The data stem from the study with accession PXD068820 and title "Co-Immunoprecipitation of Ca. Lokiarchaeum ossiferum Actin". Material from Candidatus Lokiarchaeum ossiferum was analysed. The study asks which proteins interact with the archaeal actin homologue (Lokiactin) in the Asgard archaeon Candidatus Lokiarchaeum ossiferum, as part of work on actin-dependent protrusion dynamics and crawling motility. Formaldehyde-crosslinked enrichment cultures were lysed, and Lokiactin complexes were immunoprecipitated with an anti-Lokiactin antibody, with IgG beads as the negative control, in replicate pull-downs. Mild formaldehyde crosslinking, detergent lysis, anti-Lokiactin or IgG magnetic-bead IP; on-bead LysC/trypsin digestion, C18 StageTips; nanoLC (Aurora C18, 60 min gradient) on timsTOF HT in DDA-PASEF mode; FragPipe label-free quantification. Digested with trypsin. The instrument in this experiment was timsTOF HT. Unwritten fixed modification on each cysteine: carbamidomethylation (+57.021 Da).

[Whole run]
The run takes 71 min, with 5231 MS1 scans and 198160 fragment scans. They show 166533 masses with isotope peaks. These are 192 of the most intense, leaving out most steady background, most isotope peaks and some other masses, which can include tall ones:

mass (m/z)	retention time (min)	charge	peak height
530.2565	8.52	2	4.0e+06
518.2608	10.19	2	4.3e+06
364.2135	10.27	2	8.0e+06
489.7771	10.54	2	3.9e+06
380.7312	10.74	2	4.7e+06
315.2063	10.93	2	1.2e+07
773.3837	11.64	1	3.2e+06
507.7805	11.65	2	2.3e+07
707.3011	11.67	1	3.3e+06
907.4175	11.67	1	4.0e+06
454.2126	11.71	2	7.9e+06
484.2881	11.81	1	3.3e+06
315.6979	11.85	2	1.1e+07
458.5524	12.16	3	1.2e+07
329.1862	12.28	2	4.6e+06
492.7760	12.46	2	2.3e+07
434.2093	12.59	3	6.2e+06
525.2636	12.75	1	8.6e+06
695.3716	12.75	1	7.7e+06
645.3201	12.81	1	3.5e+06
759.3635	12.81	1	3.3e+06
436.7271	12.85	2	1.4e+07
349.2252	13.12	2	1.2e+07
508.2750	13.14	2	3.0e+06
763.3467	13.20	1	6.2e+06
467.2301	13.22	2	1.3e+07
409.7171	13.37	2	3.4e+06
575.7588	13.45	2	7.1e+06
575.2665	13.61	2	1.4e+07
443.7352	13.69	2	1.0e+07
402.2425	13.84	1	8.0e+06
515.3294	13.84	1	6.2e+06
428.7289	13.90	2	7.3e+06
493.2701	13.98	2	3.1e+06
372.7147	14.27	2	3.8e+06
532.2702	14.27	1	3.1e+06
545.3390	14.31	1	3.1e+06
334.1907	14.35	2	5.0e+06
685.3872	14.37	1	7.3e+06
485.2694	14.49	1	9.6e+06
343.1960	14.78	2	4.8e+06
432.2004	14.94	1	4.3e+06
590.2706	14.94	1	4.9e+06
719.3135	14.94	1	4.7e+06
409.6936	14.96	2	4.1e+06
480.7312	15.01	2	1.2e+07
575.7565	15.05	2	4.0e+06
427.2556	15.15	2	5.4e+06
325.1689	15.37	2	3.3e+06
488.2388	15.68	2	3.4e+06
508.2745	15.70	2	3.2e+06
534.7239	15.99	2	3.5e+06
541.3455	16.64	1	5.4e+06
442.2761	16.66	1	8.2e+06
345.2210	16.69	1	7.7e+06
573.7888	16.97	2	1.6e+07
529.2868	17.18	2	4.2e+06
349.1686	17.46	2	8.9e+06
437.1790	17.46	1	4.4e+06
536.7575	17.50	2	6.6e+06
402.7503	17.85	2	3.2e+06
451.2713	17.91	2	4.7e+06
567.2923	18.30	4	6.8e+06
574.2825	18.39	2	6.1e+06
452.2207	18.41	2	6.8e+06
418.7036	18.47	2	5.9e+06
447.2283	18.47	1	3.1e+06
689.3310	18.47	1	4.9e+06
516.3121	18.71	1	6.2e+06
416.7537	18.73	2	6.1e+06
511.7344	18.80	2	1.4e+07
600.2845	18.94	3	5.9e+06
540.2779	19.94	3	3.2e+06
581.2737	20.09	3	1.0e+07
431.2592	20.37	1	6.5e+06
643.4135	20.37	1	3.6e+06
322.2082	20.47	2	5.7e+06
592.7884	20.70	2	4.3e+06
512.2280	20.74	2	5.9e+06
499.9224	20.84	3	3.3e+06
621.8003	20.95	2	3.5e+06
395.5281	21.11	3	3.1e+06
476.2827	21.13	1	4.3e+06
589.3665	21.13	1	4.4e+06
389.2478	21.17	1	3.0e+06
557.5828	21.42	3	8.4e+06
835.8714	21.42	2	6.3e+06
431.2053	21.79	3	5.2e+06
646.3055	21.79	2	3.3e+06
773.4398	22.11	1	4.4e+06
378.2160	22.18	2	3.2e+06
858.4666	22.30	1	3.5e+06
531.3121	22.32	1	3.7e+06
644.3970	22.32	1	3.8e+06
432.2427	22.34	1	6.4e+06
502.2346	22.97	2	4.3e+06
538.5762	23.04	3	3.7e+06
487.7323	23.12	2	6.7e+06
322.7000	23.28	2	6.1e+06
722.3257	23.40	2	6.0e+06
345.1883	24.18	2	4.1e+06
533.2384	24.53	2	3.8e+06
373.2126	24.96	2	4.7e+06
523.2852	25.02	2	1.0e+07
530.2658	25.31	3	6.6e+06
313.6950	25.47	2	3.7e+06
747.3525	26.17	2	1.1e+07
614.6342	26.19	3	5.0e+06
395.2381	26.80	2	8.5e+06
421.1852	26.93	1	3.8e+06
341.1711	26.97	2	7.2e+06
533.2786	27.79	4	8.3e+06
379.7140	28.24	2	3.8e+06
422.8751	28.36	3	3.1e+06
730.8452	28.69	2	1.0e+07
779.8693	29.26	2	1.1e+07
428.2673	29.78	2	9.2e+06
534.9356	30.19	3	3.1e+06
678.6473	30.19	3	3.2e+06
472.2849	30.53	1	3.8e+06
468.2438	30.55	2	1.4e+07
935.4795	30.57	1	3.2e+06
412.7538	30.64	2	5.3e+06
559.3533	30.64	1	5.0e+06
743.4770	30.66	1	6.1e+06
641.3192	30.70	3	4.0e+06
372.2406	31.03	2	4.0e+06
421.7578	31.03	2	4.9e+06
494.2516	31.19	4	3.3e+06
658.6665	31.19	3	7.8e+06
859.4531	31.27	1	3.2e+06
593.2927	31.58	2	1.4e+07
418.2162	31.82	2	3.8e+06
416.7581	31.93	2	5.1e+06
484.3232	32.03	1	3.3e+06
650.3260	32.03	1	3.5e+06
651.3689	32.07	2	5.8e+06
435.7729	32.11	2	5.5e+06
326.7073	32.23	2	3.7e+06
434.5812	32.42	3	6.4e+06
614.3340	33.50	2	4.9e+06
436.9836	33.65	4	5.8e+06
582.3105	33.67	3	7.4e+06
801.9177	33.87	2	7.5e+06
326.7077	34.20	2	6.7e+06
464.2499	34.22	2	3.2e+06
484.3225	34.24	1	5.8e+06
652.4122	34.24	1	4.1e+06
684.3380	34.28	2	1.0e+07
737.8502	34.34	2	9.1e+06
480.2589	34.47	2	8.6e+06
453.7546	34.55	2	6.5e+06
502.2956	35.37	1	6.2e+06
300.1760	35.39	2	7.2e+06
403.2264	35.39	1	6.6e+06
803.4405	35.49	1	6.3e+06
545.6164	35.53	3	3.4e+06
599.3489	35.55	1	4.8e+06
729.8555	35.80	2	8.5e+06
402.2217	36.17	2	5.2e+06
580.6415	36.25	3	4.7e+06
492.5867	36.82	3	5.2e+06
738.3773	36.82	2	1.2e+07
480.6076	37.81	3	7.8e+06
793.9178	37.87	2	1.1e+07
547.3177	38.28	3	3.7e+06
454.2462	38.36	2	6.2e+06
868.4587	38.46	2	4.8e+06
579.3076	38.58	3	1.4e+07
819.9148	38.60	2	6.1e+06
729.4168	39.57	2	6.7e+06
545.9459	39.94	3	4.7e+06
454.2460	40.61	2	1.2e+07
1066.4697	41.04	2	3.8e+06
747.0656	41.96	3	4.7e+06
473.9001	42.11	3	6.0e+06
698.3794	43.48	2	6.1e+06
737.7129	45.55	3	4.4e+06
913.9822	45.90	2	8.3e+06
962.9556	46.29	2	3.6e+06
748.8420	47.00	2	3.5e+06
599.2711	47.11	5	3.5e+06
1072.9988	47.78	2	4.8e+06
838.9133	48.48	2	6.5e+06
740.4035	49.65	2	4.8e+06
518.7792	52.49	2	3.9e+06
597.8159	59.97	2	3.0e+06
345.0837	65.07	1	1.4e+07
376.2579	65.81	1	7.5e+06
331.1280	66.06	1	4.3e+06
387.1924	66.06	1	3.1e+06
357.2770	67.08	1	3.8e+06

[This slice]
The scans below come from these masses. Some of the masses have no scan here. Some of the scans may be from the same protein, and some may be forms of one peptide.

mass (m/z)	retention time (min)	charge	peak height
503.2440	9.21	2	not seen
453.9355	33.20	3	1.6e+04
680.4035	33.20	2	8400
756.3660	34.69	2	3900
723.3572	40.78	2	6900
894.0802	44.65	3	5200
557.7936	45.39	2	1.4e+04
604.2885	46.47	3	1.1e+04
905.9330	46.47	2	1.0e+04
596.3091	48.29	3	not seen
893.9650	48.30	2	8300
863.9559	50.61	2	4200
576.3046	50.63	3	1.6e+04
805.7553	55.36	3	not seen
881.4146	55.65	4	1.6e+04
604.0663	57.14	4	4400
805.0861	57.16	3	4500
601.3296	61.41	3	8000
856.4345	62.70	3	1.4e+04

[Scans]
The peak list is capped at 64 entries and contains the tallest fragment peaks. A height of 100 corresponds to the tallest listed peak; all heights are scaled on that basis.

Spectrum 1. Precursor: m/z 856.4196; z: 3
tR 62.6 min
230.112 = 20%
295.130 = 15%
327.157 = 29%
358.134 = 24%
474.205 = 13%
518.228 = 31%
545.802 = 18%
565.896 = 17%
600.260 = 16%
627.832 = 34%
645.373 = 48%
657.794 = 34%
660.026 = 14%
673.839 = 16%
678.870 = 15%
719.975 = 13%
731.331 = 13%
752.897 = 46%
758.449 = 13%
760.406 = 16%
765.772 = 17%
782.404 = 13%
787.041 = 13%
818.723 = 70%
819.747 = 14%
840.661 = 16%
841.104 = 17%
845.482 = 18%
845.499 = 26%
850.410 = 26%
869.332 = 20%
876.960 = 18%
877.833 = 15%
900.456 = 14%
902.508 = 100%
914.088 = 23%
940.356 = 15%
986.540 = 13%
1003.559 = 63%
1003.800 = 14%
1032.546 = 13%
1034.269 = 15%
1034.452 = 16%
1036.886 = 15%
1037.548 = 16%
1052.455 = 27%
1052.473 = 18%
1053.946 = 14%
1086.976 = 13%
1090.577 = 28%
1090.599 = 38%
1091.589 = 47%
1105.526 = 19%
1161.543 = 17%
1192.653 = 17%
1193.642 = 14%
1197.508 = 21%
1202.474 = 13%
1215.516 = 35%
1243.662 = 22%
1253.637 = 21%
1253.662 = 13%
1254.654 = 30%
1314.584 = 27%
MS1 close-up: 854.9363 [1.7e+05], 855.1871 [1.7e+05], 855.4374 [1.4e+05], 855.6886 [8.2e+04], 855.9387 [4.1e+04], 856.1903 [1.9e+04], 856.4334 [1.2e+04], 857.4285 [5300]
Peak annotations: 645.373 y5, 758.449 y6 +I, 845.482 y7 +S, 902.508 y8 +G, 1003.559 y9 +T, 1090.599 y10 +S, 545.802 y10^2, 1253.662 y11 +Y, 1105.526 y19^2, 818.723 y21^3 +PF, 731.331 b6, 1052.455 b9 +SFS, 1215.516 b10 +Y, 1314.584 b11 +V, 986.540 y9-NH3, 1034.452 b9-H2O, 1197.508 b10-H2O, 850.410 precursor-H2O^3
Peptide: IPFEDESFSYVYSTGSIFHLTK (prob. 0.99)

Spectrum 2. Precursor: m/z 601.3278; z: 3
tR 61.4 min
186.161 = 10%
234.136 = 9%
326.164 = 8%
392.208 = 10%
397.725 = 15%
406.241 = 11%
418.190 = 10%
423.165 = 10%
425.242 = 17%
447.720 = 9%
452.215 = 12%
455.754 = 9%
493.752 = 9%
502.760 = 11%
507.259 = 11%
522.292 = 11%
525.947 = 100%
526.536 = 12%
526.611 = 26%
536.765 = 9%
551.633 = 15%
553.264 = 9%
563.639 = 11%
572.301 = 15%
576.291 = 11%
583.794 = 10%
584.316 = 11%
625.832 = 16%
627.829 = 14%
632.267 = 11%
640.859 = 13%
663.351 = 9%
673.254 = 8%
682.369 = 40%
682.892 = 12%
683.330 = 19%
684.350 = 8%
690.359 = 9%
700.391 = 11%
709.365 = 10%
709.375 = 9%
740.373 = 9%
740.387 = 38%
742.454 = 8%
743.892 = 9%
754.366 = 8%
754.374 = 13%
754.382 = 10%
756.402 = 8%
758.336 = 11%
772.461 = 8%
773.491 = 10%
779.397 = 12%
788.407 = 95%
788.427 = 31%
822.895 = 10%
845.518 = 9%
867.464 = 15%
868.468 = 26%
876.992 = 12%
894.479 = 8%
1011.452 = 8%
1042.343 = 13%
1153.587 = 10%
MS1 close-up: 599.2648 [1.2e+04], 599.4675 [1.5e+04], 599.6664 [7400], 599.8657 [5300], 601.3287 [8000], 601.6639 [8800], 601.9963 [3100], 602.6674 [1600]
Peak annotations: 392.208 y4, 683.330 y7 +GFS, 754.374 y8 +A, 867.464 y9 +L, 502.760 y10^2 +H, 576.291 y11^2 +F, 625.832 y12^2 +V, 682.369 y13^2 +I, 788.407 y15^2 +PD, 563.639 y16^3 +L, 493.752 y10-H2O^2, 779.397 y15-H2O^2, 572.301 int PDIVF, 709.365 int PDIVFH
Peptide: ILPDIVFHLAGFSSASK (prob. 0.99)

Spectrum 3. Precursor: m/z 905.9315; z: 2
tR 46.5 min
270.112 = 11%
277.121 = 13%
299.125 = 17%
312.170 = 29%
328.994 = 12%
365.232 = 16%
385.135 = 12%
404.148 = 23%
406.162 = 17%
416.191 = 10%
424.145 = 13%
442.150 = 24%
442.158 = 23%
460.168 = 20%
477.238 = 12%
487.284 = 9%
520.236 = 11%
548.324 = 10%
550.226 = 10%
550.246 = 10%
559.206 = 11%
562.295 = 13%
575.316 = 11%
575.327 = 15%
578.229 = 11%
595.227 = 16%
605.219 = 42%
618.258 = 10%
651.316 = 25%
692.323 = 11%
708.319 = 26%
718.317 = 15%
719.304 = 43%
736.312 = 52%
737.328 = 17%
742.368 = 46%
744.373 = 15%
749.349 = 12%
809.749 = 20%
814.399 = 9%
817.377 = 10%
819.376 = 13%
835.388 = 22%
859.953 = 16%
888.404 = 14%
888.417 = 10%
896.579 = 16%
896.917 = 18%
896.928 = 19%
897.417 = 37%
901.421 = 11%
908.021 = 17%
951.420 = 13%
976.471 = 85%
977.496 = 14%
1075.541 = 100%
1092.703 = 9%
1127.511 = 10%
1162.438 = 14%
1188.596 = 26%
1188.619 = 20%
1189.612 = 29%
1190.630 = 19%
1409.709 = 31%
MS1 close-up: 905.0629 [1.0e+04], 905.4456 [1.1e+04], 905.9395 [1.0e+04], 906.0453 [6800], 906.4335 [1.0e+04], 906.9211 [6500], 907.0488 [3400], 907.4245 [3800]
Peak annotations: 742.368 y6, 976.471 y8 +AY, 1075.541 y9 +V, 1188.619 y10 +I, 460.168 b5, 736.312 b7 +YI, 835.388 b8 +V, 270.112 b3-H2O, 385.135 b4-H2O, 442.158 b5-H2O, 605.219 b6-H2O, 718.317 b7-H2O, 817.377 b8-H2O, 888.404 b9-H2O, 708.319 a7, 896.917 precursor-H2O^2, 897.417 precursor-NH3^2, 1189.612 y10 13C
Peptide: EGTDGYIVAYGEMLHR (prob. 0.90)

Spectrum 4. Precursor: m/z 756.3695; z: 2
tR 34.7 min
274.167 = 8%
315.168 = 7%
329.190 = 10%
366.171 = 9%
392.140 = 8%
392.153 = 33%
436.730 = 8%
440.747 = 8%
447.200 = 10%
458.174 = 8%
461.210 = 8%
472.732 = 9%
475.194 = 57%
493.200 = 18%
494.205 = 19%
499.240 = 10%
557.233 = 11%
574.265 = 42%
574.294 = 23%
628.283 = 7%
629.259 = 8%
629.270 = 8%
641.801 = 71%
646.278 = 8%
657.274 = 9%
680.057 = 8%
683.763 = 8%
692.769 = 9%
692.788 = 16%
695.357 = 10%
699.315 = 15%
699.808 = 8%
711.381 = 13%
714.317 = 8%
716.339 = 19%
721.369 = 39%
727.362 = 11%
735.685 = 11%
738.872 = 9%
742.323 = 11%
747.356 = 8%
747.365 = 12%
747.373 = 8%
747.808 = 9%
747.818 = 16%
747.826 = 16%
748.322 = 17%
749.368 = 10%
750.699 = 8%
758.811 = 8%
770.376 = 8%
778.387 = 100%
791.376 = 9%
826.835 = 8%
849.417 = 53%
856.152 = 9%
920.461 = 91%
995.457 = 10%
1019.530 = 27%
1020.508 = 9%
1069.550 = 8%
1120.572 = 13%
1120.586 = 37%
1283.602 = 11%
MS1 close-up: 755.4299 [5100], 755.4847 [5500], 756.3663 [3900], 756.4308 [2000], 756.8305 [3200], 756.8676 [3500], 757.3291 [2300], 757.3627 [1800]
Peak annotations: 329.190 y3 +PGR, 574.294 y6 +GST, 721.369 y7 +F, 778.387 y8 +G, 849.417 y9 +A, 920.461 y10 +A, 1019.530 y11 +V, 1120.572 y12 +T, 392.153 b3 +NNY, 493.200 b4 +T, 791.376 b8, 995.457 b10 +FG, 475.194 b4-H2O, 574.265 b5-H2O, 646.278 b6-NH3, 716.339 b7-H2O, 747.356 precursor-H2O^2
Peptide: NNYTVAAGFGSTPGR (prob. 0.99)

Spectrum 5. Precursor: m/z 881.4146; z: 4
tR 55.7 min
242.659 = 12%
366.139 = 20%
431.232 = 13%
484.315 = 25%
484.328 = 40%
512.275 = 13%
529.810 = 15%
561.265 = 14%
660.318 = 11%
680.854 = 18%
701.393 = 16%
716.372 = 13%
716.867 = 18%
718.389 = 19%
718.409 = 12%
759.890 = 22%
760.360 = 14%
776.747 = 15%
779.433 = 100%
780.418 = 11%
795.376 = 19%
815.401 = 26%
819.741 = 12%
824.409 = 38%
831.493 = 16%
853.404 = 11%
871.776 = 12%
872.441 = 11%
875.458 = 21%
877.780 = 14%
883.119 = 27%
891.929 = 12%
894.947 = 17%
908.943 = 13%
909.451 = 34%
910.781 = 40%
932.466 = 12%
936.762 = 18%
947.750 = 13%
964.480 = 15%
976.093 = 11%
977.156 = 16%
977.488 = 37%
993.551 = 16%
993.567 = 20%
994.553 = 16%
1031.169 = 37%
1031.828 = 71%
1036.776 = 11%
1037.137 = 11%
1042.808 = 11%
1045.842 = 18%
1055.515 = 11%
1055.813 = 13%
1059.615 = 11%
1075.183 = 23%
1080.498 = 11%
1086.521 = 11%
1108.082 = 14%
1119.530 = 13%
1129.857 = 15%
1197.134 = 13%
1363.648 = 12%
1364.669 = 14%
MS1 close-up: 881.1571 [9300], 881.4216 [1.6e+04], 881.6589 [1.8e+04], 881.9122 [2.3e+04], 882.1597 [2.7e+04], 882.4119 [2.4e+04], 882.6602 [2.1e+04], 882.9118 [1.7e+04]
Peak annotations: none made
Peptide: unknown

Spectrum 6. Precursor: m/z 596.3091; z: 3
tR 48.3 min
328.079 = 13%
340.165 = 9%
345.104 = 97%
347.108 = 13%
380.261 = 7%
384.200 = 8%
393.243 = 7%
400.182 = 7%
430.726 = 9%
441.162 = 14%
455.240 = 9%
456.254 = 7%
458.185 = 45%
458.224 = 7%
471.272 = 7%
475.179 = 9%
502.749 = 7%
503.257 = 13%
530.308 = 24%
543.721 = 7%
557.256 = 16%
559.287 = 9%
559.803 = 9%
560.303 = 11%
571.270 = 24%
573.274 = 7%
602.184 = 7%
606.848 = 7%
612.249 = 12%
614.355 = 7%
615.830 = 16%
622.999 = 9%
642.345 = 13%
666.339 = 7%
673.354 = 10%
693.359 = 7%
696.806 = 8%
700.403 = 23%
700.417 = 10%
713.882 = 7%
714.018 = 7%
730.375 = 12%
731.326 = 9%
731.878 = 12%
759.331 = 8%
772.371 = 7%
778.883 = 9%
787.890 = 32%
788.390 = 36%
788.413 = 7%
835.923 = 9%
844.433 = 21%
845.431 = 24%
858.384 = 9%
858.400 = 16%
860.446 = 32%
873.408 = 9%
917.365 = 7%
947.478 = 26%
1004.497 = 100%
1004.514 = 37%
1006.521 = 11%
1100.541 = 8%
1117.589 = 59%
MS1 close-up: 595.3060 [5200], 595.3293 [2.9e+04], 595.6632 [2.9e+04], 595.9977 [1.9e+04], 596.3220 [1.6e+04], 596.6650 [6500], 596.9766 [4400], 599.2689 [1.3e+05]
Peak annotations: 393.243 y3 +FVK, 530.308 y4 +H, 700.417 y6 +GL, 860.446 y7 +C, 430.726 y7^2, 947.478 y8 +S, 1004.497 y9 +G, 502.749 y9^2, 1117.589 y10 +L, 559.287 y10^2, 615.830 y11^2 +L, 673.354 y12^2 +D, 730.375 y13^2 +N, 787.890 y14^2 +D, 844.433 y15^2 +I, 557.256 b5, 1100.541 y10-NH3, 778.883 y14-H2O^2, 835.923 y15-NH3^2, 345.104 int DND, 384.200 int HFV, 455.240 int GLHF, 788.390 y14^2 13C
Peptide: VIDNDLLGSCGLHFVK (prob. 0.99)

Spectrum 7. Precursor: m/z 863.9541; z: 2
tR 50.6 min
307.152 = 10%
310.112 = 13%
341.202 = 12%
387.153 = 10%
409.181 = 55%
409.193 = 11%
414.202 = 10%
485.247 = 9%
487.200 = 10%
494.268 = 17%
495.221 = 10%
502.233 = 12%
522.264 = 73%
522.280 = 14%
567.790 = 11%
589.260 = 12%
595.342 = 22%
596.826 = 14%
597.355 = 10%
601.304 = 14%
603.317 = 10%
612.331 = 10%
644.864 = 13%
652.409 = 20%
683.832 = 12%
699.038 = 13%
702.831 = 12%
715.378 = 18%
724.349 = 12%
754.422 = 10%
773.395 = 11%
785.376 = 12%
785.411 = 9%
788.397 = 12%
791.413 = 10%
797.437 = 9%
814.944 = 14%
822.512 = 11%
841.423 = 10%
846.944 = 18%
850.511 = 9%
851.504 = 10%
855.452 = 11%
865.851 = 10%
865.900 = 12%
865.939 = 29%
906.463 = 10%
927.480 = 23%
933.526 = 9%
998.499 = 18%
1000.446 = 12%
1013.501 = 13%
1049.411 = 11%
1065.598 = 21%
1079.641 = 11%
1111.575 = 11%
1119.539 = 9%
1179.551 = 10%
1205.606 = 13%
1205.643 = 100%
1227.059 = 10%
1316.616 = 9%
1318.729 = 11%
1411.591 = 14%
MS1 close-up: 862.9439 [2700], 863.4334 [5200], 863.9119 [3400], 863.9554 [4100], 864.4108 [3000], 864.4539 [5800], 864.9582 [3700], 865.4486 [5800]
Peak annotations: 595.342 y5, 850.511 y8 +AAI, 1205.643 y11 +PEE, 603.317 y11^2, 1318.729 y12 +I, 310.112 b3 +GHD, 409.181 b4 +V, 522.264 b5 +I, 683.832 b13^2, 601.304 b6-H2O, 494.268 a5, 855.452 precursor-NH3^2
Peptide: GHDVIPEEAAIAYLTK (prob. 0.90)

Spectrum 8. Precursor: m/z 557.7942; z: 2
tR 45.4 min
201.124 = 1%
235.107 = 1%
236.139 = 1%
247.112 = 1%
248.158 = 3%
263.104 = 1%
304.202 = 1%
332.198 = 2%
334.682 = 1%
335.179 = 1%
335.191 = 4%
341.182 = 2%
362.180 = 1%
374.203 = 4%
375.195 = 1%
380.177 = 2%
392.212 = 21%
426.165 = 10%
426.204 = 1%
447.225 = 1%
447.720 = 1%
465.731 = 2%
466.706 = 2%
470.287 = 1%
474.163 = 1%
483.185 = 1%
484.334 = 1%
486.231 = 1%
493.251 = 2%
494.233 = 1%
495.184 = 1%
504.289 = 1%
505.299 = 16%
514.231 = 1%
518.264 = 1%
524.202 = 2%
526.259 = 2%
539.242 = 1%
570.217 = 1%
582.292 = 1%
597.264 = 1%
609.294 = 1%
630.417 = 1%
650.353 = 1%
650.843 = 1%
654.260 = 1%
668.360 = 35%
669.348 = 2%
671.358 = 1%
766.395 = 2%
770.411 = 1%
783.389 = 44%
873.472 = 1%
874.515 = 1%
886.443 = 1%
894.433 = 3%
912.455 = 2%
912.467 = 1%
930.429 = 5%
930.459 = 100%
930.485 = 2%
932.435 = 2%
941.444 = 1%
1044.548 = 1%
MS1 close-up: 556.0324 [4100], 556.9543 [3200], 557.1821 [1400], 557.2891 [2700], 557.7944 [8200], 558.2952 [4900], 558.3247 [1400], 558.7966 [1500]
Peak annotations: 248.158 y2 +TK, 335.191 y3 +S, 392.212 y4 +G, 505.299 y5 +L, 668.360 y6 +Y, 334.682 y6^2, 783.389 y7 +D, 930.459 y8 +F, 465.731 y8^2, 332.198 b3 +AIF, 447.225 b4 +D, 374.203 y4-H2O, 650.353 y6-H2O, 912.455 y8-H2O, 304.202 a3, 235.107 int FD-CO, 263.104 int FD, 426.165 int FDY
Peptide: AIFDYLGSTK (prob. 0.99)

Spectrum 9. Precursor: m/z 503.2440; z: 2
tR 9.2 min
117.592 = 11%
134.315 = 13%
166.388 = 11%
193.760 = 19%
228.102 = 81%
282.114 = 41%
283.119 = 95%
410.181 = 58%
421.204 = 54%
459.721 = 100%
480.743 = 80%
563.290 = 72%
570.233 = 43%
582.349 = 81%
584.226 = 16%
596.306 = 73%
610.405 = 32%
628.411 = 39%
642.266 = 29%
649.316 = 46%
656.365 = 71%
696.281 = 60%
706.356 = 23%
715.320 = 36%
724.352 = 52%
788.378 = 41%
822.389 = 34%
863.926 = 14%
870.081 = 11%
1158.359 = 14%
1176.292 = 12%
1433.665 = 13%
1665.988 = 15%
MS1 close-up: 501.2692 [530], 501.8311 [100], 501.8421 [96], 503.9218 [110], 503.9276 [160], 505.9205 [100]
Peak annotations: 596.306 y5, 724.352 y6 +Q, 459.721 y8^2 +GH, 282.114 b3 +SGH, 410.181 b4 +Q, 706.356 y6-H2O, 642.266 b6-H2O
Peptide: SGHQYSAQK (prob. 0.85)

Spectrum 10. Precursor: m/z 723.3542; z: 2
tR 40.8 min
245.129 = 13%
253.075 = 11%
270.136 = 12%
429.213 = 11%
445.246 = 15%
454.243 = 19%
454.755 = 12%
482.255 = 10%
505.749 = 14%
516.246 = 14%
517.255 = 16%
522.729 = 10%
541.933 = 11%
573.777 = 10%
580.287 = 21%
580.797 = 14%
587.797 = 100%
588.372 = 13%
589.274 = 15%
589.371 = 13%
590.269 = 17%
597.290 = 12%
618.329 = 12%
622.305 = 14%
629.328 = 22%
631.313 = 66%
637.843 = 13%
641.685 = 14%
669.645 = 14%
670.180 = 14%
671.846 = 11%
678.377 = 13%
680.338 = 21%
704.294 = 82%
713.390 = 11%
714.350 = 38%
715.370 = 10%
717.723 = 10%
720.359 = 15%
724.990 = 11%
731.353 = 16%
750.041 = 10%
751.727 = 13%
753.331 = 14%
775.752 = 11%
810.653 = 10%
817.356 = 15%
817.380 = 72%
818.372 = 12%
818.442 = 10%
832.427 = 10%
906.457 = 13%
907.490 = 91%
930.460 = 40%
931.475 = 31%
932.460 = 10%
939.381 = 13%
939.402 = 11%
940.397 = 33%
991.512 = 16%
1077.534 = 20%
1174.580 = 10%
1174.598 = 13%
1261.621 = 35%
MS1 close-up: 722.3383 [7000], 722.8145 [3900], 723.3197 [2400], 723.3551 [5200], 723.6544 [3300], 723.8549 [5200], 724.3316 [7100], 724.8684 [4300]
Peak annotations: 589.274 y5, 704.294 y6 +D, 817.380 y7 +L, 930.460 y8 +I, 1077.534 y9 +F, 1174.580 y10 +P, 587.797 y10^2, 1261.621 y11 +S, 631.313 y11^2, 516.246 b5, 629.328 b6 +I, 622.305 y11-H2O^2, 714.350 precursor-H2O^2, 245.129 int PF, 429.213 int PSPF, 445.246 int SPFI, 715.370 int PFILDE
Peptide: SPSPFILDENGNR (prob. 0.99)

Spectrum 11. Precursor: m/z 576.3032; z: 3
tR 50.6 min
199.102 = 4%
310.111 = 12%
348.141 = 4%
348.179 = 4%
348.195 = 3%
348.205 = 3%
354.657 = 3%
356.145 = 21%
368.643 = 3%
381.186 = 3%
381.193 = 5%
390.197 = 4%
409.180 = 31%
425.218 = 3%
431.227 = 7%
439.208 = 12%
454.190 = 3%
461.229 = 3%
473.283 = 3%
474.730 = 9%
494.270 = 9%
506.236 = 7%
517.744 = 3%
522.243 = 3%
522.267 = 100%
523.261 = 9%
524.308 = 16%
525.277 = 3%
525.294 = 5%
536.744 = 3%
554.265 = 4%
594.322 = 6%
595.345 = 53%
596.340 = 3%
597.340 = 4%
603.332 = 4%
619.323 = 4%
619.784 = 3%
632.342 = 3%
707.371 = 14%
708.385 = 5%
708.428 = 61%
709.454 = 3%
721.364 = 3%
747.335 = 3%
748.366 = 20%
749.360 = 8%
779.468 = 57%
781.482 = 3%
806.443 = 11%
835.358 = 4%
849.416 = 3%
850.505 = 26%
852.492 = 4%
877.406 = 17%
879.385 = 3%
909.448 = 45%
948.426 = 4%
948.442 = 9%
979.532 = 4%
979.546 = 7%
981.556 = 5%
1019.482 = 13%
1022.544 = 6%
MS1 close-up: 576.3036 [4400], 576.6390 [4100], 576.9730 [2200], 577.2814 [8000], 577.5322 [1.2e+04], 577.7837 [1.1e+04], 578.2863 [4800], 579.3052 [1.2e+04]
Same neutral mass as scan 7, at another charge and at about the same time. The peaks in common include scan 7's b3, b4, b5, y5 and y8.
Peak annotations: 524.308 y4, 595.345 y5 +A, 708.428 y6 +I, 779.468 y7 +A, 850.505 y8 +A, 979.546 y9 +E, 603.332 y11^2 +PE, 310.111 b3 +GHD, 409.180 b4 +V, 522.267 b5 +I, 619.323 b6 +P, 748.366 b7 +E, 877.406 b8 +E, 439.208 b8^2, 948.442 b9 +A, 474.730 b9^2, 1019.482 b10 +A, 594.322 y11-H2O^2, 381.186 a4, 494.270 a5, 849.416 a8, 356.145 int PEE
Peptide: GHDVIPEEAAIAYLTK (prob. 0.99)

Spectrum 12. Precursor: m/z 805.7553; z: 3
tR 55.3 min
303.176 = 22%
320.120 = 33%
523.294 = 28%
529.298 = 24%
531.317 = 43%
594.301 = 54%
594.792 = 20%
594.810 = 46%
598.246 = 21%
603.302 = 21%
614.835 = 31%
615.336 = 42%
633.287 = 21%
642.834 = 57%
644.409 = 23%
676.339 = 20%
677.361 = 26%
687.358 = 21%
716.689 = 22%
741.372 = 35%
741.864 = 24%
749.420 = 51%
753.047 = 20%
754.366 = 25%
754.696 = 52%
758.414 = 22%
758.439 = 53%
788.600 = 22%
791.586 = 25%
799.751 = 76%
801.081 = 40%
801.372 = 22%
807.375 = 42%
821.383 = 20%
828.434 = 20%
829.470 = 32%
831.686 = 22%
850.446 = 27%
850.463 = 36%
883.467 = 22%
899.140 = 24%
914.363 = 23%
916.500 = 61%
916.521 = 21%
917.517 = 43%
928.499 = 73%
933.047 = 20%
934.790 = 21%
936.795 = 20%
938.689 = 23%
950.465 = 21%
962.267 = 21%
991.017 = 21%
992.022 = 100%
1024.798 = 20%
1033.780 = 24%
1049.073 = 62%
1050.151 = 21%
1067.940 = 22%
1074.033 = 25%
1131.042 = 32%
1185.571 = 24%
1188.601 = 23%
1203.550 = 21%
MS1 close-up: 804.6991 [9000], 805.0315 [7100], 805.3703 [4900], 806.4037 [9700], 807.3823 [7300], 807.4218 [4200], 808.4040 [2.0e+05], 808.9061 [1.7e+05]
Peak annotations: 531.317 y5, 644.409 y6 +L, 758.439 y7 +N, 916.500 y9 +SA, 614.835 y12^2 +PSQ, 850.446 y16^2, 928.499 y17^2 +R, 1049.073 y19^2 +IQ, 829.470 b7, 594.301 b10^2 +KDD, 642.834 b11^2 +P, 677.361 b12-H2O^2, 741.372 b13-H2O^2, 741.864 b13-NH3^2, 991.017 b18-NH3^2, 799.751 precursor-H2O^3, 615.336 y12^2 13C
Peptide: NGFIQRLKDDPSQSANLLAEAK (prob. 0.40)

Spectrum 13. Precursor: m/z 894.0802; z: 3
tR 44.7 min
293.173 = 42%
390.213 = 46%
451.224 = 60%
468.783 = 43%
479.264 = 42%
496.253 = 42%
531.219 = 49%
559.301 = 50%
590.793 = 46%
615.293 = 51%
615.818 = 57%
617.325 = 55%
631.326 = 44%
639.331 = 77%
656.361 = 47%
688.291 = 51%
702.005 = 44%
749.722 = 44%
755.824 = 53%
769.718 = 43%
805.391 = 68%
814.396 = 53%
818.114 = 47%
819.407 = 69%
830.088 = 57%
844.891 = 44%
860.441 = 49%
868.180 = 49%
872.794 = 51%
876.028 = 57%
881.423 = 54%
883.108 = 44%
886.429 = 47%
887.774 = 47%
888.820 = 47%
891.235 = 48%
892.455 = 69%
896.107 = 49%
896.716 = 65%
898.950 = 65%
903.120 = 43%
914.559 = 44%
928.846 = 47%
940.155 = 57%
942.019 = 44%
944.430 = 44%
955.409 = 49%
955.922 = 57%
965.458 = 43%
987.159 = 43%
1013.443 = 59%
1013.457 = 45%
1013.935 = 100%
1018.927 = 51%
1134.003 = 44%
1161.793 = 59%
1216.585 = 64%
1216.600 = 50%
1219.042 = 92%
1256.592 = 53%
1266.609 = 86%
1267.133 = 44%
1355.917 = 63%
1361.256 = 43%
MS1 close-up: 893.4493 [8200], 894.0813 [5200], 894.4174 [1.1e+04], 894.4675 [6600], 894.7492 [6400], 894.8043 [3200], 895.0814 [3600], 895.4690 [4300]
Peak annotations: none made
Peptide: not identified

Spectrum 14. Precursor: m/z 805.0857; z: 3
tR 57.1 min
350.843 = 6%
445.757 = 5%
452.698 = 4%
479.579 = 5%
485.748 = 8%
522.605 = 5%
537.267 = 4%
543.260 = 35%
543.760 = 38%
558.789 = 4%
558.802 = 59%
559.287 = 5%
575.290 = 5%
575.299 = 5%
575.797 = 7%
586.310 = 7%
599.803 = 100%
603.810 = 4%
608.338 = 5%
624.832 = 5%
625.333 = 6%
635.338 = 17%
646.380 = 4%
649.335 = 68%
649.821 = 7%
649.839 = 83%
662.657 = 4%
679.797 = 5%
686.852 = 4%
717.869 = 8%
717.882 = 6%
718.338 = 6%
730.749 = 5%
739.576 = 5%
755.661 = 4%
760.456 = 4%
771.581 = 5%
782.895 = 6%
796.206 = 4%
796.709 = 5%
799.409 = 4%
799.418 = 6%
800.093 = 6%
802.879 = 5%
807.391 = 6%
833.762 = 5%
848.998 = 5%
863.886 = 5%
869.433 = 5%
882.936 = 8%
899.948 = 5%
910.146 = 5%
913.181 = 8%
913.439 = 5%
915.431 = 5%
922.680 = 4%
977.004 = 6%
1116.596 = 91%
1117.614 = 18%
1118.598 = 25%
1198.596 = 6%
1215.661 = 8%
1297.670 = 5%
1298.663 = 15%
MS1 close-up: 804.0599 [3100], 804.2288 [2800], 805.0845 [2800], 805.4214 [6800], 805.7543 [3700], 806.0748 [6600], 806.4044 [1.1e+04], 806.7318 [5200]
Peak annotations: 646.380 y6, 445.757 y8^2 +ML, 1116.596 y10 +PE, 558.802 y10^2, 1215.661 y11 +V, 608.338 y11^2, 485.748 b10^2, 543.260 b11^2 +D, 1198.596 b12 +I, 599.803 b12^2, 1297.670 b13 +V, 649.335 b13^2, 799.418 precursor-NH3^3, 543.760 b11^2 13C, 649.839 b13^2 13C
Peptide: RLGGHTGGAYDIVPEMLIADSLK (prob. 0.90)

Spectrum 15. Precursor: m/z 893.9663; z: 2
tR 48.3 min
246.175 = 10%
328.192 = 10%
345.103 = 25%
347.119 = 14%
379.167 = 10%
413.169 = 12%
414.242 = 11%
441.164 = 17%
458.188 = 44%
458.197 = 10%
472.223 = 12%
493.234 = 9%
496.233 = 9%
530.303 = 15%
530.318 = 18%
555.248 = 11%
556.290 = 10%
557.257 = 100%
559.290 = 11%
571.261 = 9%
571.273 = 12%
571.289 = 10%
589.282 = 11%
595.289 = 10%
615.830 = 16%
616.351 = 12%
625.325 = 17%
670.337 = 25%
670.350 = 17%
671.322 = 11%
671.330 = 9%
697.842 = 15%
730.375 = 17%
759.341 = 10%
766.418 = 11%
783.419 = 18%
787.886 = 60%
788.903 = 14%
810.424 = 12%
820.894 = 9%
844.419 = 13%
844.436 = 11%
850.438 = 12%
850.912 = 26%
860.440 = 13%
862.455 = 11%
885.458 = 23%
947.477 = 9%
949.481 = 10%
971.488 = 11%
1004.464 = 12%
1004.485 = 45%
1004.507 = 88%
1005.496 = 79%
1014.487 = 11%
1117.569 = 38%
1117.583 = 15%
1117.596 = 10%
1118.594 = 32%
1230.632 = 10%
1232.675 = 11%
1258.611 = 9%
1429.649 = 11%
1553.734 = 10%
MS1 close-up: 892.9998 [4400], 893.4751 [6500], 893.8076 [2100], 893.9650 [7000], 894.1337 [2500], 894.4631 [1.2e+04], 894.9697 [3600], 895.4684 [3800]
Same neutral mass as scan 6, at another charge and at about the same time. Recurring here: scan 6's y8, y9, y10, y10^2, y11^2, y13^2, y14^2 and y15^2.
Peak annotations: 530.303 y4, 860.440 y7 +CGL, 947.477 y8 +S, 1004.507 y9 +G, 1117.583 y10 +L, 559.290 y10^2, 615.830 y11^2 +L, 730.375 y13^2 +ND, 787.886 y14^2 +D, 844.436 y15^2 +I, 328.192 b3 +VID, 557.257 b5 +ND, 670.337 b6 +L, 783.419 b7 +L, 697.842 b13^2, 820.894 b15^2 +FV, 885.458 precursor-NH3^2, 345.103 int DND, 458.188 int IDND
Peptide: VIDNDLLGSCGLHFVK (prob. 0.99)

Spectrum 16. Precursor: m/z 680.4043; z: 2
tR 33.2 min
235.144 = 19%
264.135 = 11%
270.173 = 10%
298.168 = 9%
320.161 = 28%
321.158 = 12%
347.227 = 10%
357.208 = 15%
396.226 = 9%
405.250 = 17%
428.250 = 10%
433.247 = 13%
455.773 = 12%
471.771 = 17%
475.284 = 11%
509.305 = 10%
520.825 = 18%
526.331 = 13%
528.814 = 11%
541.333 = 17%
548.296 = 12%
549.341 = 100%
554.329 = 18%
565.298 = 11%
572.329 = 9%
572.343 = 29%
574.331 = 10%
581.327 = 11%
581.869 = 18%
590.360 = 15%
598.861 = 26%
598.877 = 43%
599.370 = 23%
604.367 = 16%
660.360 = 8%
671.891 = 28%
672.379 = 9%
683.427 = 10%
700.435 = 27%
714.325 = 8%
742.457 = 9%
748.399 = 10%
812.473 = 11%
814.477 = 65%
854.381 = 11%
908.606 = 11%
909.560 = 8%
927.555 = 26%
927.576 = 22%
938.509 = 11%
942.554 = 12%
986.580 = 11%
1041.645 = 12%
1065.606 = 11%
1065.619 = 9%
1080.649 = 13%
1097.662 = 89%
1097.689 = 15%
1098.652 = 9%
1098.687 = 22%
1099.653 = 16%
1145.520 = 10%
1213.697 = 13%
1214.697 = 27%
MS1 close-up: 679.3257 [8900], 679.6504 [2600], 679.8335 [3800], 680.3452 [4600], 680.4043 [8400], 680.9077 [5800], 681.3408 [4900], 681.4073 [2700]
Peak annotations: 475.284 y4, 572.343 y5 +P, 700.435 y6 +K, 814.477 y7 +N, 927.555 y8 +I, 520.825 y9^2 +L, 1097.662 y10 +G, 549.341 y10^2, 598.877 y11^2 +V, 320.161 b3 +YVG, 433.247 b4 +L, 660.360 b6 +IN, 986.580 b9 +KPT, 1099.653 b10 +L, 1213.697 b11 +N, 357.208 y3-NH3, 554.329 y5-H2O, 909.560 y8-H2O, 455.773 y8-NH3^2, 1080.649 y10-NH3, 590.360 y11-NH3^2, 541.333 b10-H2O^2, 235.144 a2, 405.250 a4, 671.891 precursor-NH3^2
Peptide: YVGLINKPTLNK (prob. 0.99)

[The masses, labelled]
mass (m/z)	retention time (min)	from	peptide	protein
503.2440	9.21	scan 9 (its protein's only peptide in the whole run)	SGHQYSAQK	Acetyl-CoA decarbonylase/synthase complex subunit beta (A0ABY6HQ08) (rests on one peptide)
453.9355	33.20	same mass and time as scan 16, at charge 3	YVGLINKPTLNK	1-deoxy-D-xylulose-5-phosphate synthase (A0ABY6HWR4)
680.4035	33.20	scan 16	YVGLINKPTLNK	1-deoxy-D-xylulose-5-phosphate synthase (A0ABY6HWR4)
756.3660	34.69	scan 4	NNYTVAAGFGSTPGR	1-deoxy-D-xylulose-5-phosphate synthase (A0ABY6HWR4)
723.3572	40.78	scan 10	SPSPFILDENGNR	1-deoxy-D-xylulose-5-phosphate synthase (A0ABY6HWR4)
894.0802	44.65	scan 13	unassigned	-
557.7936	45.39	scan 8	AIFDYLGSTK	1-deoxy-D-xylulose-5-phosphate synthase (A0ABY6HWR4)
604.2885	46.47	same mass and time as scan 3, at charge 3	EGTDGYIVAYGEMLHR	1-deoxy-D-xylulose-5-phosphate synthase (A0ABY6HWR4)
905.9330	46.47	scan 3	EGTDGYIVAYGEMLHR	1-deoxy-D-xylulose-5-phosphate synthase (A0ABY6HWR4)
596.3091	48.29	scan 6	VIDNDLLGSCGLHFVK	1-deoxy-D-xylulose-5-phosphate synthase (A0ABY6HWR4)
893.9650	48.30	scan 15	VIDNDLLGSCGLHFVK	1-deoxy-D-xylulose-5-phosphate synthase (A0ABY6HWR4)
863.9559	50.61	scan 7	GHDVIPEEAAIAYLTK	1-deoxy-D-xylulose-5-phosphate synthase (A0ABY6HWR4)
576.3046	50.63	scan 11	GHDVIPEEAAIAYLTK	1-deoxy-D-xylulose-5-phosphate synthase (A0ABY6HWR4)
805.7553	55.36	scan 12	NGFIQRLKDDPSQSANLLAEAK (only a guess)	-
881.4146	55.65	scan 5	unassigned	-
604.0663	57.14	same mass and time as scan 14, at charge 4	RLGGHTGGAYDIVPEMLIADSLK	1-deoxy-D-xylulose-5-phosphate synthase (A0ABY6HWR4)
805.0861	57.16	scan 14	RLGGHTGGAYDIVPEMLIADSLK	1-deoxy-D-xylulose-5-phosphate synthase (A0ABY6HWR4)
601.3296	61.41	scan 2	ILPDIVFHLAGFSSASK	GDP-mannose 4,6-dehydratase (A0ABY6HX93)
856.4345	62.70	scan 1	IPFEDESFSYVYSTGSIFHLTK	2-methoxy-6-polyprenyl-1,4-benzoquinol methylase, mitochondrial (A0ABY6HTP7)

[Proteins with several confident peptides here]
- Scans 3, 4, 6, 7, 8, 10, 11, 14, 15 and 16: 8 peptides of 1-deoxy-D-xylulose-5-phosphate synthase (NEF87_004248, A0ABY6HWR4). These scans cover residues 56-78, 272-287, 305-314, 345-360, 376-390, 486-498, 518-533 and 547-558 of its 655 residues.